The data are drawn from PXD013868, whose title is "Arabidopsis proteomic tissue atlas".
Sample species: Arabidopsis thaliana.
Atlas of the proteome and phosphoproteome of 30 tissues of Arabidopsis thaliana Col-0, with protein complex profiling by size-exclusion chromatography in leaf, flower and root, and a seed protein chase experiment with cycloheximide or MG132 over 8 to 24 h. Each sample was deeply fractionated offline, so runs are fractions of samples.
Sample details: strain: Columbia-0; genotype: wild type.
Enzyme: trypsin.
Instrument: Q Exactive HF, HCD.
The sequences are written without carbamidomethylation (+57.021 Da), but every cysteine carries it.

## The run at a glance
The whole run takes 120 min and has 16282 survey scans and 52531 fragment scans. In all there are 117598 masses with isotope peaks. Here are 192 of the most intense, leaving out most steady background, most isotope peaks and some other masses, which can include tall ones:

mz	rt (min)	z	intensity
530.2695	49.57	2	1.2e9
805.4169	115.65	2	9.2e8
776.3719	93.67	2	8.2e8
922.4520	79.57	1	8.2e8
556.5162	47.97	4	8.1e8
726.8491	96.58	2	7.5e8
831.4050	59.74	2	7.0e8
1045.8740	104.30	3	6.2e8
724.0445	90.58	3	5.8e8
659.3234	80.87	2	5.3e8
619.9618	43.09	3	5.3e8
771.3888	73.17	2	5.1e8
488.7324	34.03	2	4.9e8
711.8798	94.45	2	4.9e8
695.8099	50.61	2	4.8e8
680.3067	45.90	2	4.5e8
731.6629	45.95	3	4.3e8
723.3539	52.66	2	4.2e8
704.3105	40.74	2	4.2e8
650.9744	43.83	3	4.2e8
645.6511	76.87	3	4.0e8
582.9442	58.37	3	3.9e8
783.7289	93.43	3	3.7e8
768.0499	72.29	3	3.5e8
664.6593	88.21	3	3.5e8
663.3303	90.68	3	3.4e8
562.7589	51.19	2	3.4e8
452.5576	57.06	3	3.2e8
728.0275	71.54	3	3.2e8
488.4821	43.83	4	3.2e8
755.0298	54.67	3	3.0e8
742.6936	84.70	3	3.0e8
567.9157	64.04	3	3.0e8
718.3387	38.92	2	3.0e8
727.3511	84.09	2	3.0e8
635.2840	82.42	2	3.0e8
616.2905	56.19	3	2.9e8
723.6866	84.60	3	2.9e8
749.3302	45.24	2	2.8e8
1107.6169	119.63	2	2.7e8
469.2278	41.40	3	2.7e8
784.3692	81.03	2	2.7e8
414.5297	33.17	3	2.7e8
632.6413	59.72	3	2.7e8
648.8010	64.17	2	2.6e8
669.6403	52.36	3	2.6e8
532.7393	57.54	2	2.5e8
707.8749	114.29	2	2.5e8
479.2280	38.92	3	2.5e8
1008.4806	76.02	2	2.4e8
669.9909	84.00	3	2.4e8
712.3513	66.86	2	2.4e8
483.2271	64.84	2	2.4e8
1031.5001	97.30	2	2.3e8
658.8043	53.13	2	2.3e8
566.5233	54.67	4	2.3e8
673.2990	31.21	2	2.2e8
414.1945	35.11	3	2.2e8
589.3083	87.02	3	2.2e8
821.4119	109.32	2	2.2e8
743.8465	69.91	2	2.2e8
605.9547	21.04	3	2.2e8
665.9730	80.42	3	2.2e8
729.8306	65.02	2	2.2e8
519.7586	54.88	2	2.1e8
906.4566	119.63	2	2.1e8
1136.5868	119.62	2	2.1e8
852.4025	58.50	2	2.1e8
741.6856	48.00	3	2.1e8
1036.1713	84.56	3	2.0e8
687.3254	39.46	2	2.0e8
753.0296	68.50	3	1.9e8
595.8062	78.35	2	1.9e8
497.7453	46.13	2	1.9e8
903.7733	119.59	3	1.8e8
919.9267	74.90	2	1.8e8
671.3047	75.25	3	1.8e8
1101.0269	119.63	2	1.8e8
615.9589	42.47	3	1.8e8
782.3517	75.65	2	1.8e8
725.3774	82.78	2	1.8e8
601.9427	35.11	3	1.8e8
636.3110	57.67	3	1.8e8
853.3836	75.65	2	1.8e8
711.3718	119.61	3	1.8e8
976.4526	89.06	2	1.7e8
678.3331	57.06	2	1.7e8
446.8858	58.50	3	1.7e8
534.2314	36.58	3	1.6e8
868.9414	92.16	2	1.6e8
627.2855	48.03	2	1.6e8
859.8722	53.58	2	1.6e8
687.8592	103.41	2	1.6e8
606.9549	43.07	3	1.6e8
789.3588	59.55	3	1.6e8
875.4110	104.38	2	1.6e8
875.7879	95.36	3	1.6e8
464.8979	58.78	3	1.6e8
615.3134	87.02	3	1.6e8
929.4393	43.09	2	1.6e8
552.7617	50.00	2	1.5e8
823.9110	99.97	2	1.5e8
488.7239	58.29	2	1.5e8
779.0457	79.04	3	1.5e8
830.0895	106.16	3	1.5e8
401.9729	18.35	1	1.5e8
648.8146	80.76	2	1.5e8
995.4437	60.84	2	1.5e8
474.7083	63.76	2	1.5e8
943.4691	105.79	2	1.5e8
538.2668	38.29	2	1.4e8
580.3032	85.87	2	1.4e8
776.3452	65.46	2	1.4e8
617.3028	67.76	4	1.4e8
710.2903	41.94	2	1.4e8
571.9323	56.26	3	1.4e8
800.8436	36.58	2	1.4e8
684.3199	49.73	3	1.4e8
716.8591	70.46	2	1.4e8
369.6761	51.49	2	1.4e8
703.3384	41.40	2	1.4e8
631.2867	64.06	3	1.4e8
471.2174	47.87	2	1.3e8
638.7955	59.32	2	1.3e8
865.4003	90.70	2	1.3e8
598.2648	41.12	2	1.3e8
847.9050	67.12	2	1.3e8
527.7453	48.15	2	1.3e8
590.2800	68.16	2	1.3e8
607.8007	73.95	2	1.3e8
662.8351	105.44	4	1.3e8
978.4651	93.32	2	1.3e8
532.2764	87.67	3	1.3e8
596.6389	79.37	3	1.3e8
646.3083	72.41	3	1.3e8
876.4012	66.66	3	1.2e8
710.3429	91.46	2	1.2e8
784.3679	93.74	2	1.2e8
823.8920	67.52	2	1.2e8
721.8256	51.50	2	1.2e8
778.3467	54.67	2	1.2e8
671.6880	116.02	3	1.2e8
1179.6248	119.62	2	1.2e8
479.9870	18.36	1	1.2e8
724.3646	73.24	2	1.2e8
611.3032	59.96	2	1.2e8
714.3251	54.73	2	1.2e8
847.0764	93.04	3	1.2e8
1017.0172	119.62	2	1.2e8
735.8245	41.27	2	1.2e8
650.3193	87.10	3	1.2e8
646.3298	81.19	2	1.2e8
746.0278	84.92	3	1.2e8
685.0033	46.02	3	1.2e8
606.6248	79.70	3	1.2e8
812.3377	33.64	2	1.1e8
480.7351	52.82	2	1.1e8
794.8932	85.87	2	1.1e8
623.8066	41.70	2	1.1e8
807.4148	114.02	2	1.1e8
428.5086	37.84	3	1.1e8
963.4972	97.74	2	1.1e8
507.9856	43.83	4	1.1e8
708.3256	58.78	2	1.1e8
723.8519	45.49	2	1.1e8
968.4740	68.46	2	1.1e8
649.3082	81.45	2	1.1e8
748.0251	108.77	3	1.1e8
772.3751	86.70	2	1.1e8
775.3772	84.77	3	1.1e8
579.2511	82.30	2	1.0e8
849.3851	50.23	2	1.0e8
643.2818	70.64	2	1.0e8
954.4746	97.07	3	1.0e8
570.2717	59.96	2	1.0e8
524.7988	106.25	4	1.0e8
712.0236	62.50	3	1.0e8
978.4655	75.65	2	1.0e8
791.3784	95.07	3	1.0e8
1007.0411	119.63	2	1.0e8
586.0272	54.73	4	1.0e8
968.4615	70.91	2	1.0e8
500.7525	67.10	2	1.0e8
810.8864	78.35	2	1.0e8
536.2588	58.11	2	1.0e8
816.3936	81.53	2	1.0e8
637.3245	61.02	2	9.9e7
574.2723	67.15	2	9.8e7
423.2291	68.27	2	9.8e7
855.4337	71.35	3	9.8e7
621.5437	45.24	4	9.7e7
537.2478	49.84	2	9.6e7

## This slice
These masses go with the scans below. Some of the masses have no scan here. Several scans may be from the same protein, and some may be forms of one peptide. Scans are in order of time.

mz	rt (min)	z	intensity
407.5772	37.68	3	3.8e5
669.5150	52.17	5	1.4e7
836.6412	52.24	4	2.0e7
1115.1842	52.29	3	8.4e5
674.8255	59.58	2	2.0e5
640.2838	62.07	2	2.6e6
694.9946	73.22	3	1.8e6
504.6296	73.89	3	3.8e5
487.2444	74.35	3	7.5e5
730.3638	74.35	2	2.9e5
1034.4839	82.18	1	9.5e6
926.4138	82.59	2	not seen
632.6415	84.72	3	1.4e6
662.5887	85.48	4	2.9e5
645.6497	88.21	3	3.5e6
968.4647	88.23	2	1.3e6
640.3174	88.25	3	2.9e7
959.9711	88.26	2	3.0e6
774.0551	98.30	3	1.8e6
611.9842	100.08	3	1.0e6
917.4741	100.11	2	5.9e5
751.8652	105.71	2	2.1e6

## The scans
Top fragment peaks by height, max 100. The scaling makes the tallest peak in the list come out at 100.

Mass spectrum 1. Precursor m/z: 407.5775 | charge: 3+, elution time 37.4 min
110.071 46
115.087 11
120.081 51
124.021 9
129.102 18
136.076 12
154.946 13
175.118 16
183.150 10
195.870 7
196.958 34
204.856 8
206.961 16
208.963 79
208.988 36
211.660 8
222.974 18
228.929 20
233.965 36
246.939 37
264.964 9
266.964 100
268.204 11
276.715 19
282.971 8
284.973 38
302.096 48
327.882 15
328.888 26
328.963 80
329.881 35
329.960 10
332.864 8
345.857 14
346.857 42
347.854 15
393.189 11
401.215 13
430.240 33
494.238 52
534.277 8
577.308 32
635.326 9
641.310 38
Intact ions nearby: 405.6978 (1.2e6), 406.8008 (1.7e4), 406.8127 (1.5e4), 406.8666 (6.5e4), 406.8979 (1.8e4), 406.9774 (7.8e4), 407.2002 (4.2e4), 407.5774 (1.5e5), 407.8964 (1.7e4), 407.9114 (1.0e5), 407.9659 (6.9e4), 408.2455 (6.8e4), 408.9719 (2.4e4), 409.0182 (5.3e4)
Peptide candidates:
#1 KKPIIFTM[Oxidation]AR - possible, 50%
#2 KKPILFTM[Oxidation]AR - possible, 50%
Identified fragments (best match):
immonium F 120.081
b2++ 129.102
y1 175.118
y3 393.189
y4-CH4SO 430.240
y4 494.238
y5-CH4SO 577.308
y5 641.310

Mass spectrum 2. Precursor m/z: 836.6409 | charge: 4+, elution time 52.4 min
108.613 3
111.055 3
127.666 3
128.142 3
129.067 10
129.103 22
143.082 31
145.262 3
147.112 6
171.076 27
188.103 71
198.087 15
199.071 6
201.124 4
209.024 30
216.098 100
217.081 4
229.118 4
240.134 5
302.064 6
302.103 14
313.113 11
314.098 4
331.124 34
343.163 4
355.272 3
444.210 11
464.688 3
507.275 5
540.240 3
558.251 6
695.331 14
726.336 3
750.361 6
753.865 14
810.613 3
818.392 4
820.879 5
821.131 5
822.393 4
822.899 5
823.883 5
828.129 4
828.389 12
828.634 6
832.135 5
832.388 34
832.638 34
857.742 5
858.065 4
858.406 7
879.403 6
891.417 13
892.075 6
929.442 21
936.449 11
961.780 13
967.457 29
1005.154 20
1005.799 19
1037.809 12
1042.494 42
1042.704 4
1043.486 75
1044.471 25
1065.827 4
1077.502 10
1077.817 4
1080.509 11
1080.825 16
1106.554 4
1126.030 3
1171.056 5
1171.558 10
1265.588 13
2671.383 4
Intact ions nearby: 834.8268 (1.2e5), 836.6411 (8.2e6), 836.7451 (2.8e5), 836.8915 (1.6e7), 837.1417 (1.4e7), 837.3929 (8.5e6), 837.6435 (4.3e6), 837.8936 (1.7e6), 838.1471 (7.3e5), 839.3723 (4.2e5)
Peptide candidates:
#1 NTDLNNTTEEKPDVEHQIEEKENESSSVK - confident, 99%
Identified fragments:
y1-H2O 129.103
y1 147.112
a2 188.103
b2-H2O 198.087
b2-NH3 199.071
DL-CO internal 201.124
b2 216.098
TD internal 217.081
DL internal 229.118
b3-H2O 313.113
b3-NH3 314.098
b3 331.124
DLN internal 343.163
b4 444.210
y5 507.275
b5-H2O 540.240
b5 558.251
y18+++ 695.331
y7 750.361
y13++ 753.865
y14++ 822.393
y14++ isotope 822.899
p-H2O++++ 832.135
p-NH3++++ 832.388
p-NH3++++ isotope 832.638
y22+++ 857.742
y8 879.403
y23+++ 891.417
y24+++ 929.442
y16++ 936.449
y25+++ 967.457
y26+++ 1005.154
y18++ 1042.494
y27+++ 1043.486
y19++ 1106.554
y20++ 1171.056
y20++ isotope 1171.558
y11 1265.588

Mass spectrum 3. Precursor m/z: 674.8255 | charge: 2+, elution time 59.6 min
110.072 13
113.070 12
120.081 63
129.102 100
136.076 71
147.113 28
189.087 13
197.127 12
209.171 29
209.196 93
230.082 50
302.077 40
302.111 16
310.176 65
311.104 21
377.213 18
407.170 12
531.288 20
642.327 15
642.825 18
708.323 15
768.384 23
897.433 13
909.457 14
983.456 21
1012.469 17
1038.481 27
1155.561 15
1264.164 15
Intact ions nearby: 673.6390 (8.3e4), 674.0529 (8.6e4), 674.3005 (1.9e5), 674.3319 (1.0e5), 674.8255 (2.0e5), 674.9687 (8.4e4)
Peptide candidates:
#1 KM[Oxidation]YDLIEEYK with an M+1 precursor - possible, 60%
Identified fragments:
y1-H2O 129.102
immonium Y 136.076
y1 147.113
y2 310.176
p-CH4SO++ 642.327
p-CH4SO++ isotope 642.825
y7 909.457
b8 1038.481
y9-CH4SO 1155.561

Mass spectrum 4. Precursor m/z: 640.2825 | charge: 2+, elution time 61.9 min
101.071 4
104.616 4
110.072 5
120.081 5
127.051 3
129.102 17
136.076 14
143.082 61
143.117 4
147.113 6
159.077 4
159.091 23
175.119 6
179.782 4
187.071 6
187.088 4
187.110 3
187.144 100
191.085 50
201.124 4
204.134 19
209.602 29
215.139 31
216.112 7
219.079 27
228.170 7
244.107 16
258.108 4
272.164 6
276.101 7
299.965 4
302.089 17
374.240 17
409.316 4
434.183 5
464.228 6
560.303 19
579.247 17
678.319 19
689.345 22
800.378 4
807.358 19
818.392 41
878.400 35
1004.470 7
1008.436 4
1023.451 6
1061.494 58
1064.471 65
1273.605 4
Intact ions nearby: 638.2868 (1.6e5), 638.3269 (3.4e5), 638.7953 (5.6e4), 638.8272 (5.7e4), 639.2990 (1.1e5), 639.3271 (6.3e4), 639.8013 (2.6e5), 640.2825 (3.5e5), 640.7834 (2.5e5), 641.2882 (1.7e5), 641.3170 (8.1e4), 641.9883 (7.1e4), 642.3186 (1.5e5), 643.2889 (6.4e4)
Peptide candidates:
#1 SMGWEEGEGLGK - confident, 99%
Identified fragments:
y1-H2O 129.102
y1 147.113
immonium W 159.091
y2-NH3 187.110
a2 191.085
y2 204.134
b2 219.079
b3 276.101
y4 374.240
y6 560.303
y7 689.345
y8-H2O 800.378
y8 818.392
y9 1004.470
y10 1061.494

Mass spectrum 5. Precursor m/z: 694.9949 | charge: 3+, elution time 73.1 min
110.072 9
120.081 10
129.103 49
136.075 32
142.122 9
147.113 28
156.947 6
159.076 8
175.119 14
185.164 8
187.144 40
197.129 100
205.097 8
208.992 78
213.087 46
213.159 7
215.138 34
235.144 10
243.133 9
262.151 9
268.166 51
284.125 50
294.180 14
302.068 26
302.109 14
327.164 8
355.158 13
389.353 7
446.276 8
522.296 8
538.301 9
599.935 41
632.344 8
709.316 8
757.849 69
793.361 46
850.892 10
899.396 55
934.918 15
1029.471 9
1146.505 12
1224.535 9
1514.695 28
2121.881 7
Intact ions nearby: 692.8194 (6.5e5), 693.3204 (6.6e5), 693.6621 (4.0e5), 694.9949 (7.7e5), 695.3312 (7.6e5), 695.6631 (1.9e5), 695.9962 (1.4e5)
Peptide candidates:
#1 ITAPDAPYDDDQMKEVFK - confident, 99%
Identified fragments:
immonium F 120.081
y1-H2O 129.103
immonium Y 136.075
y1 147.113
a2 187.144
y3++ 197.129
PD internal 213.087
b2 215.138
b3-H2O 268.166
APD internal 284.125
y2 294.180
APDA internal 355.158
y4 522.296
y15+++ 599.935
y11++ 709.316
y12++ 757.849
y13++ 793.361
y14++ 850.892
y15++ 899.396
y16++ 934.918
y12 1514.695

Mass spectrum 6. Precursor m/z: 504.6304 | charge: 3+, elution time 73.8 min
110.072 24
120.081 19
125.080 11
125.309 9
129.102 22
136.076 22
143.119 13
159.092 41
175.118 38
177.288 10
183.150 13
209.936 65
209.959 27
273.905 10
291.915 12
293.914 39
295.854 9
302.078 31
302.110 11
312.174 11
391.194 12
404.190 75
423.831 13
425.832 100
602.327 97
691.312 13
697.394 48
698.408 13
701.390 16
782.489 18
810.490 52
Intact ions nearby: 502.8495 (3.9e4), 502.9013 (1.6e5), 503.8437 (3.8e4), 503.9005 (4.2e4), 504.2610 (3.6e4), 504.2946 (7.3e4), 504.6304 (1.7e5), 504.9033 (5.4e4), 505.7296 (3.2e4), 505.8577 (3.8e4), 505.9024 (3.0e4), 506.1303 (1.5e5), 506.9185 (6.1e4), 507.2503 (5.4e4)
Peptide candidates:
#1 LRELANLVVVGGDR with an M+1 precursor - probable, 90%
Identified fragments:
y1 175.118
y4 404.190
y6 602.327
b6 697.394
y7 701.390
a7 782.489
b7 810.490

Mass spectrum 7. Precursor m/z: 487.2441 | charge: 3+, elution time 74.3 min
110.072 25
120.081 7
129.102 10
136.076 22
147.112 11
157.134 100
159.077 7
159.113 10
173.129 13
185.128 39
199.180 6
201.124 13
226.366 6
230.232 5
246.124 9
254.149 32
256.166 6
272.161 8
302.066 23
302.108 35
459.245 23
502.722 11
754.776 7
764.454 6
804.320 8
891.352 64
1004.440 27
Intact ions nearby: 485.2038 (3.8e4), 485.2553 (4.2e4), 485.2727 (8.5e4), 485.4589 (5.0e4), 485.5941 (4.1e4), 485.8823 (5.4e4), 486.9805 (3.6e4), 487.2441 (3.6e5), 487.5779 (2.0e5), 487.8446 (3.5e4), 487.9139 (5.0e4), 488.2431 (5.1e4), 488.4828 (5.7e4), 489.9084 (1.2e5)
Peptide candidates:
#1 AIASLLSDDDHFR - confident, 99%
Identified fragments:
immonium H 110.072
immonium F 120.081
a2 157.134
AS internal 159.077
SL-CO internal 173.129
b2 185.128
SL internal 201.124
IAS-H2O internal 254.149
b3 256.166
IAS internal 272.161
y3 459.245
y8++ 502.722
y6 804.320
y7 891.352
y8 1004.440

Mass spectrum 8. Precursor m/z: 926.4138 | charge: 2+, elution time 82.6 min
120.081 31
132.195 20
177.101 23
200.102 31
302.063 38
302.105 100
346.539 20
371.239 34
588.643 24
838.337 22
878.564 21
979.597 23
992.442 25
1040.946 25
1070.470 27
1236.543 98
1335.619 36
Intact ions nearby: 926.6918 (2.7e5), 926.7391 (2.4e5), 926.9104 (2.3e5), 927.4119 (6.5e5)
Peptide candidates:
#1 N[Deamidated]GLCAVGFMDDHYPVR - possible, 55%
Identified fragments:
immonium F 120.081
y3 371.239
y10 1236.543
y11 1335.619

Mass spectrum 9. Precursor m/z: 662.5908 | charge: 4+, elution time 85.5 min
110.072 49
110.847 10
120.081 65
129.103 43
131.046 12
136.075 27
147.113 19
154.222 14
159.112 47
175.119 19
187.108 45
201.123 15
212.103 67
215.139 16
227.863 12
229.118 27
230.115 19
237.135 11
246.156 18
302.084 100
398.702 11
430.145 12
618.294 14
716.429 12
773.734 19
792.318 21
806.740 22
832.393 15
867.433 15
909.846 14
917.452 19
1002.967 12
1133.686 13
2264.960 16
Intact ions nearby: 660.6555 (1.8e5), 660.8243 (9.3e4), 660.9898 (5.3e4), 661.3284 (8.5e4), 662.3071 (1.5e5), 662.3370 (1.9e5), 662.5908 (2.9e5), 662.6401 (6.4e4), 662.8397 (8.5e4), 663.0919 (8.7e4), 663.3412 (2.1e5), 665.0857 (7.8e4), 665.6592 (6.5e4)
Peptide candidates: not identified

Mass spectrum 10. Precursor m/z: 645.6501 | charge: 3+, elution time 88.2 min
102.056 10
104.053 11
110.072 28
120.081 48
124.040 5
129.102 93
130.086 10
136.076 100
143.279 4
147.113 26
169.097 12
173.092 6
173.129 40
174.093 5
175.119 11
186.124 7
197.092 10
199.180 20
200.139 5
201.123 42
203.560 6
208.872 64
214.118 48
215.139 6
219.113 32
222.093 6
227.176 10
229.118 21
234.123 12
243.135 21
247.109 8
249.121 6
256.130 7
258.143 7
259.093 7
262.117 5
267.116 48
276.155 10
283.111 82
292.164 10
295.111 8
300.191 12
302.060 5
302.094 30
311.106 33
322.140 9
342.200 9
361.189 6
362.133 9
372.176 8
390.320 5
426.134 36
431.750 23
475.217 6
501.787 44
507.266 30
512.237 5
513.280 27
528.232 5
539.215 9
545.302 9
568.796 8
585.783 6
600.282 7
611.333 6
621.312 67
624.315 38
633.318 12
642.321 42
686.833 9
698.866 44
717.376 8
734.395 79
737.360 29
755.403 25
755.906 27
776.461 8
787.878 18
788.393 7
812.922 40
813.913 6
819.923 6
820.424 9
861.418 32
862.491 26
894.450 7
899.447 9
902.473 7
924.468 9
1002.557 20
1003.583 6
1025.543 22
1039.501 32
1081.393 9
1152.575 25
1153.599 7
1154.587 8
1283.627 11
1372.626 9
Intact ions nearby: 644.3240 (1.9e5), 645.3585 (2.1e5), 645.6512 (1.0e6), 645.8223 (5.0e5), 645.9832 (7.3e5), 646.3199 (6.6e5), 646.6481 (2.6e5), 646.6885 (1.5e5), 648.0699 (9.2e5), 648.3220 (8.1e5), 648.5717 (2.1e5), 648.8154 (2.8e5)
Peptide candidates:
#1 M[Oxidation]YDLIEEYKLNGQFR - confident, 99%
Identified fragments:
immonium E 102.056
immonium M 104.053
immonium F 120.081
immonium Y 136.076
y1 175.119
LI-CO internal 199.180
DL-CO internal 201.123
IE-CO internal 215.139
LI internal 227.176
DL internal 229.118
IE internal 243.135
b2-CH4SO 247.109
EE internal 259.093
a2 283.111
YK internal 292.164
b2 311.106
DLI internal 342.200
b3-CH4SO 362.133
IEE internal 372.176
b3 426.134
y7++ 431.750
b4-CH4SO 475.217
y4 507.266
y8++ 513.280
b4 539.215
y9-H2O++ 568.796
y5 621.312
p-CH4SO+++ 624.315
y10-H2O++ 633.318
y10++ 642.321
y11++ 698.866
y6-NH3 717.376
y6 734.395
y12++ 755.403
y12++ isotope 755.906
y13++ 812.922
y7 862.491
y14++ 894.450
y8 1025.543
y9 1154.587
y10 1283.627
Probably co-isolated: VNFTTGYIDYDKLEEK, 3+, precursor 645.65. Ions: y1 147.113, b2 214.118, y2 276.155, b3 361.189, y7 924.468, y8 1039.501, y9 1152.575

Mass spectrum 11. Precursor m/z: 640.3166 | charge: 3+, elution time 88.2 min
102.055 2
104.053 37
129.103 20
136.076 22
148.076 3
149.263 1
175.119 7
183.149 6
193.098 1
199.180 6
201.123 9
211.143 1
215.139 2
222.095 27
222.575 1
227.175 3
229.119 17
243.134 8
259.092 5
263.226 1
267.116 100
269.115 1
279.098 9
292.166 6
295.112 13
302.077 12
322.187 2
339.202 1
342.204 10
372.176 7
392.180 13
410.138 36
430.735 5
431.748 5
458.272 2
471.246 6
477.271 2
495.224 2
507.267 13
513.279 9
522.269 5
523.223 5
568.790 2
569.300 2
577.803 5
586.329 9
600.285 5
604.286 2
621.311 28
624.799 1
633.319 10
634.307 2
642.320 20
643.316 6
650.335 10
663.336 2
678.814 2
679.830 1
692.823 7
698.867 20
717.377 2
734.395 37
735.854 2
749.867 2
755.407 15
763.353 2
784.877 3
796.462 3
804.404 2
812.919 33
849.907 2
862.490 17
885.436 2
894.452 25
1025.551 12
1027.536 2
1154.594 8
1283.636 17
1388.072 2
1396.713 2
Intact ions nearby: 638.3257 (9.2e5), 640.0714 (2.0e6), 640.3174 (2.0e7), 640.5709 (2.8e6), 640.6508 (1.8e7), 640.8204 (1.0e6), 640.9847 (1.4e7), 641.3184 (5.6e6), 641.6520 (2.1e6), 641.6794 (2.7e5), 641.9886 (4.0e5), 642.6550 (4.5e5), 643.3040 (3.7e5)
Relative to scan 10, the neutral mass is about 16.00 Da lighter. Recurring here: scan 10's y8++, y9, y10, y10++, y11++, y12++, y13++ and y14++. Shifted by that mass: scan 10's b2 to 295.112, b3 to 410.138, b4 to 523.223.
Peptide candidates:
#1 MYDLIEEYKLNGQFR - confident, 99%
Identified fragments:
immonium E 102.055
immonium M 104.053
immonium Y 136.076
y1 175.119
LI-CO internal 199.180
DL-CO internal 201.123
IE-CO internal 215.139
LI internal 227.175
DL internal 229.119
IE internal 243.134
EE internal 259.092
a2 267.116
YD internal 279.098
YK internal 292.166
b2 295.112
y2 322.187
DLI internal 342.204
IEE internal 372.176
YDL internal 392.180
b3 410.138
y7++ 431.748
DLIE internal 471.246
a4 495.224
y4 507.267
y8++ 513.279
b4 523.223
y9-H2O++ 568.790
y9++ 577.803
y5-NH3 604.286
y5 621.311
y10-H2O++ 633.319
p-H2O+++ 634.307
y10++ 642.320
y11++ 698.867
y6 734.395
y12++ 755.407
y13-NH3++ 804.404
y13++ 812.919
y7 862.490
y14++ 894.452
y8 1025.551
y9 1154.594
y10 1283.636
y11 1396.713

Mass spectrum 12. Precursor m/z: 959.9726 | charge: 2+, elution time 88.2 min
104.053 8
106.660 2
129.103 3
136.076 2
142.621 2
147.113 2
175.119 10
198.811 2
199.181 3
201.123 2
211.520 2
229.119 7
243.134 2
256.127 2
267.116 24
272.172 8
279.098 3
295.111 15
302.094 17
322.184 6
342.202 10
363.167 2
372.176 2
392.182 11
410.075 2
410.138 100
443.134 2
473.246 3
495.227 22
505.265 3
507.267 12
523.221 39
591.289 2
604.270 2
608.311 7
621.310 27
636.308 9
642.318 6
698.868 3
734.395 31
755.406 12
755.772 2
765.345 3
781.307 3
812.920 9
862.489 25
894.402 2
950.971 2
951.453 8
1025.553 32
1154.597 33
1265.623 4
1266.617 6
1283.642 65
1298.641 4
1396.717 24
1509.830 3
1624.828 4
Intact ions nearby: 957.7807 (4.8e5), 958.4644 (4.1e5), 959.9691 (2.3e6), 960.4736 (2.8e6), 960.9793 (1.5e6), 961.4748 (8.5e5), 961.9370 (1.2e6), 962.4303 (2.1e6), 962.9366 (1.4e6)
The same neutral mass as scan 11, in a different charge state and at about the same time. Shared peaks include scan 11's y8, y9, y10, y10++, y11, y11++, y12++ and y13++.
Peptide candidates:
#1 MYDLIEEYKLNGQFR - confident, 99%
Identified fragments:
immonium M 104.053
immonium Y 136.076
y1 175.119
DL-CO internal 201.123
DL internal 229.119
IE internal 243.134
a2 267.116
YD internal 279.098
b2 295.111
y2 322.184
DLI internal 342.202
IEE internal 372.176
YDL internal 392.182
b3 410.138
a4 495.227
YDLI internal 505.265
y4 507.267
b4 523.221
a5 608.311
y5 621.310
b5 636.308
y10++ 642.318
y11++ 698.868
y6 734.395
y12++ 755.406
b6 765.345
y13++ 812.920
y7 862.489
b7 894.402
p-H2O++ 950.971
p-NH3++ 951.453
y8 1025.553
y9 1154.597
y10-H2O 1265.623
y10-NH3 1266.617
y10 1283.642
b10 1298.641
y11 1396.717
y13 1624.828

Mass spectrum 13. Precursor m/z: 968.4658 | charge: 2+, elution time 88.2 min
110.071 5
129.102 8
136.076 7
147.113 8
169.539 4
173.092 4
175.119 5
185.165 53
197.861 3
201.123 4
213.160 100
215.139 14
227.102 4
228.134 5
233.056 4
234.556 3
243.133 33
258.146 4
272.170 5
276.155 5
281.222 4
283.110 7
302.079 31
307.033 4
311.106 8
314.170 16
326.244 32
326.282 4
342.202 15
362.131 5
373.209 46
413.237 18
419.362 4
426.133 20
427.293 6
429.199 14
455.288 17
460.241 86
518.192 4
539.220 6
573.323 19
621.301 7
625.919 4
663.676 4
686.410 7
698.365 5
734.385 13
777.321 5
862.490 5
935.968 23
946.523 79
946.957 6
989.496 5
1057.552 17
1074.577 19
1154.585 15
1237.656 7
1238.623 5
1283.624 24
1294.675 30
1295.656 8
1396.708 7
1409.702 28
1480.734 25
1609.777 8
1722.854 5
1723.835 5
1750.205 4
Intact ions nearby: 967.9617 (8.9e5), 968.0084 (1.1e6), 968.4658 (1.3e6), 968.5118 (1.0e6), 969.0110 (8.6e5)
Peptide candidates:
#1 M[Oxidation]YDLIEEYKLNGQFR with an M+1 precursor - probable, 90%
Identified fragments:
immonium Y 136.076
y1 175.119
a2 283.110
b2 311.106
b3-CH4SO 362.131
b3 426.133
b4 539.220
y5 621.301
y6 734.385
y7 862.490
p-CH4SO++ 935.968
y9 1154.585
y10 1283.624
y11 1396.708

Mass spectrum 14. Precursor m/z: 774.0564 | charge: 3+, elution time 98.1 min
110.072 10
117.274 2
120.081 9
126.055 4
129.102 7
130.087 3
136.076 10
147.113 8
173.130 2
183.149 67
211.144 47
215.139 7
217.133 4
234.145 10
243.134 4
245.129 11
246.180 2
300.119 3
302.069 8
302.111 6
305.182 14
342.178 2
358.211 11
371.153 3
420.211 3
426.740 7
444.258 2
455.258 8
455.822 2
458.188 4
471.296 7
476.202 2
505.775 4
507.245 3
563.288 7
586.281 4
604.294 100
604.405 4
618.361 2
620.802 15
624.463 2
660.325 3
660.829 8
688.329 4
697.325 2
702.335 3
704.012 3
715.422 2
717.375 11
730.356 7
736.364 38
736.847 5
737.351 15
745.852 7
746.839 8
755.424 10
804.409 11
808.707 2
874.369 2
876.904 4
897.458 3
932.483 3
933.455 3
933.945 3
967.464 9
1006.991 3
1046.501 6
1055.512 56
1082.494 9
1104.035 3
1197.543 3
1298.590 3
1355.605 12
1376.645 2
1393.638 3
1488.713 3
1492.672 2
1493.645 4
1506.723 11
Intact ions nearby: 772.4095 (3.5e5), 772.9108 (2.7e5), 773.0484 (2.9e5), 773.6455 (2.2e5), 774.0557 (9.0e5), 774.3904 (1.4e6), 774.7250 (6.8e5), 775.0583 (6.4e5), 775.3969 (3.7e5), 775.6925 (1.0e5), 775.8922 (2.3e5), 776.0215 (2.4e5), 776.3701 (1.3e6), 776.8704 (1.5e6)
Peptide candidates:
#1 LPPFILFHGTDDYSIPSDASK - confident, 99%
Identified fragments:
immonium H 110.072
immonium F 120.081
y1-H2O 129.102
y1-NH3 130.087
immonium Y 136.076
y1 147.113
a2 183.149
b2 211.144
PF-CO internal 217.133
y2 234.145
PF internal 245.129
PSD internal 300.119
y3 305.182
PFI internal 358.211
y4 420.211
b4 455.258
PSDAS internal 458.188
PFIL internal 471.296
y5 507.245
y6-H2O 586.281
y6 604.294
PFILF internal 618.361
y19+++ 704.012
PPFILF internal 715.422
y7 717.375
y20+++ 736.364
y14++ 746.839
PFILFH internal 755.424
y8 804.409
y16++ 876.904
y17++ 933.455
y9 967.464
y18++ 1006.991
y19-H2O++ 1046.501
y19++ 1055.512
y10 1082.494
y20++ 1104.035
y11 1197.543
y12 1298.590
y13 1355.605
y14 1492.672

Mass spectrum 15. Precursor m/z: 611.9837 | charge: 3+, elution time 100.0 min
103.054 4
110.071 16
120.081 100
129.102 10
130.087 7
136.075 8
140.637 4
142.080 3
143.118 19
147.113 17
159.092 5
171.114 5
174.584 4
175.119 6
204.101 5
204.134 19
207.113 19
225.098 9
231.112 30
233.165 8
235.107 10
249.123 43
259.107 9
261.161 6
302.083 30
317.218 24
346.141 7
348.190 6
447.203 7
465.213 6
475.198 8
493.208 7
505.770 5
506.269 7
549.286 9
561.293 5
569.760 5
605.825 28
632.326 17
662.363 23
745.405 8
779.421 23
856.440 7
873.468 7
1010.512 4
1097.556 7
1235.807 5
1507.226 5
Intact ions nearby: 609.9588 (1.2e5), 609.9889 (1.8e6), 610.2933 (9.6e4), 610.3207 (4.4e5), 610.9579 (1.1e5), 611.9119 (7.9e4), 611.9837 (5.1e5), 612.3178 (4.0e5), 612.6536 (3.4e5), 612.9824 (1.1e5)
Peptide candidates:
#1 EFSFLLSHQLAEDLGK - confident, 99%
Identified fragments:
immonium H 110.071
immonium F 120.081
y1-H2O 129.102
y1-NH3 130.087
LG-CO internal 143.118
y1 147.113
LG internal 171.114
y2 204.134
FS-CO internal 207.113
SH internal 225.098
FL-CO internal 233.165
FS internal 235.107
a2 249.123
b2-H2O 259.107
FL internal 261.161
y3 317.218
b3-H2O 346.141
SFL internal 348.190
b4-H2O 493.208
y9++ 505.770
y10++ 549.286
y5 561.293
y11++ 605.825
y6 632.326
y12++ 662.363
y7 745.405
y14++ 779.421
y8-NH3 856.440
y8 873.468
y9 1010.512
y10 1097.556

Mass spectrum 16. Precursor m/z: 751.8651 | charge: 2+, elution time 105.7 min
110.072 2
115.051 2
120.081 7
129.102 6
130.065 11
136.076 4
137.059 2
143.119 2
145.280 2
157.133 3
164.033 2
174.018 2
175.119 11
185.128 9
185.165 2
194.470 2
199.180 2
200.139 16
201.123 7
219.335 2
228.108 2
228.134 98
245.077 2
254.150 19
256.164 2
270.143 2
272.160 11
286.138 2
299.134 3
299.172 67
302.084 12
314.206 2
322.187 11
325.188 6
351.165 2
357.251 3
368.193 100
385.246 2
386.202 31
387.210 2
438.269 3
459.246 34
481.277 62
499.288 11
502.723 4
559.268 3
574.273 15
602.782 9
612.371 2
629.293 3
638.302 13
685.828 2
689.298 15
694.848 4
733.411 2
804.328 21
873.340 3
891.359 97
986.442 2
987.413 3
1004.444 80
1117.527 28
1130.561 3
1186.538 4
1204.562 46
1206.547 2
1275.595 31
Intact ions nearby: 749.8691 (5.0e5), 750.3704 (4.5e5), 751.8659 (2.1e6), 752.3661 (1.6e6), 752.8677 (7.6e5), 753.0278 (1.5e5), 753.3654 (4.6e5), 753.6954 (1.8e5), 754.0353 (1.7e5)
Compared with scan 7, the neutral mass is about 43.01 Da heavier. The peaks in common include that scan's y3, y6, y7, y8 and y8++. Shifted by that mass: scan 7's b2 to 228.134, b3 to 299.172.
Peptide candidates:
#1 [Carbamyl]-AIASLLSDDDHFR - probable, 90%
Identified fragments:
immonium H 110.072
b1 115.051
immonium F 120.081
IA-CO internal 157.133
y1 175.119
IA internal 185.128
a2 200.139
SL internal 201.123
b2 228.134
IAS-H2O internal 254.150
IAS internal 272.160
b3 299.172
SLL internal 314.206
y2 322.187
b4-H2O 368.193
IASL internal 385.246
b4 386.202
y3 459.246
b5-H2O 481.277
b5 499.288
y8++ 502.723
y9++ 559.268
y4 574.273
y10++ 602.782
b6 612.371
y11-H2O++ 629.293
y11++ 638.302
y5 689.298
y12++ 694.848
y6 804.328
y7 891.359
y8-H2O 986.442
y8-NH3 987.413
y8 1004.444
y9 1117.527
y10-H2O 1186.538
y10 1204.562
y11 1275.595

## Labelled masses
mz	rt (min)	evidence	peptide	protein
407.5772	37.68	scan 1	KKPIIFTM[Oxidation]AR (I or L uncertain)	SUS1 (or a close relative)
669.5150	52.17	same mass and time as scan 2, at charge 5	NTDLNNTTEEKPDVEHQIEEKENESSSVK	PDS5C
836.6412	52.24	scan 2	NTDLNNTTEEKPDVEHQIEEKENESSSVK	PDS5C
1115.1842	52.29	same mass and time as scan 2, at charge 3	NTDLNNTTEEKPDVEHQIEEKENESSSVK	PDS5C
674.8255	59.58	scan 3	KM[Oxidation]YDLIEEYK with an M+1 precursor (uncertain)	SUS1, if the peptide is right
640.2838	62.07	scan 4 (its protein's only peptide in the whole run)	SMGWEEGEGLGK	GDP1 (rests on one peptide)
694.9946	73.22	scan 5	ITAPDAPYDDDQMKEVFK	PDS5C
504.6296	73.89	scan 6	LRELANLVVVGGDR with an M+1 precursor	SUS1
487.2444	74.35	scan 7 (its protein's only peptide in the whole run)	AIASLLSDDDHFR	6,7-dimethyl-8-ribityllumazine synthase (Q9LHC4) (rests on one peptide)
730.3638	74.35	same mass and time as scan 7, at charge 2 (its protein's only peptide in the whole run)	AIASLLSDDDHFR	6,7-dimethyl-8-ribityllumazine synthase (Q9LHC4) (rests on one peptide)
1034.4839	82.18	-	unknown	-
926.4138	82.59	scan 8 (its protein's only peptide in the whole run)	N[Deamidated]GLCAVGFMDDHYPVR (uncertain)	YKT61 (or a close relative), if the peptide is right (rests on one peptide)
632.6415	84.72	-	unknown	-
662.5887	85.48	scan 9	unknown	-
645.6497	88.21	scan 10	M[Oxidation]YDLIEEYKLNGQFR	SUS1
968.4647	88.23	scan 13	M[Oxidation]YDLIEEYKLNGQFR with an M+1 precursor	SUS1
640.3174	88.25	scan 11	MYDLIEEYKLNGQFR	SUS1
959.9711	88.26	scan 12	MYDLIEEYKLNGQFR	SUS1
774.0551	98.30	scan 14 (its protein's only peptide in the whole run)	LPPFILFHGTDDYSIPSDASK	ICMEL1 (rests on one peptide)
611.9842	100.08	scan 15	EFSFLLSHQLAEDLGK	ACX3 (or a close relative)
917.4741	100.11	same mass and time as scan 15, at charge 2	EFSFLLSHQLAEDLGK	ACX3 (or a close relative)
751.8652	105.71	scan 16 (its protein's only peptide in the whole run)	[Carbamyl]-AIASLLSDDDHFR	6,7-dimethyl-8-ribityllumazine synthase (Q9LHC4) (rests on one peptide)

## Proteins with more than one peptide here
- Scans 1, 6, 10, 11, 12 and 13: 3 peptides of Sucrose synthase 1 (SUS1, P49040). These scans cover residues 571-580, 600-613 and 629-643 of its 808 residues. 1 of the peptides could also come from a close relative. Scan 3 may belong here too.
- Scans 2 and 5: 2 peptides of Sister chromatid cohesion protein PDS5 homolog C (PDS5C, Q8GUP3). These scans cover residues 89-106 and 342-370 of its 873 residues.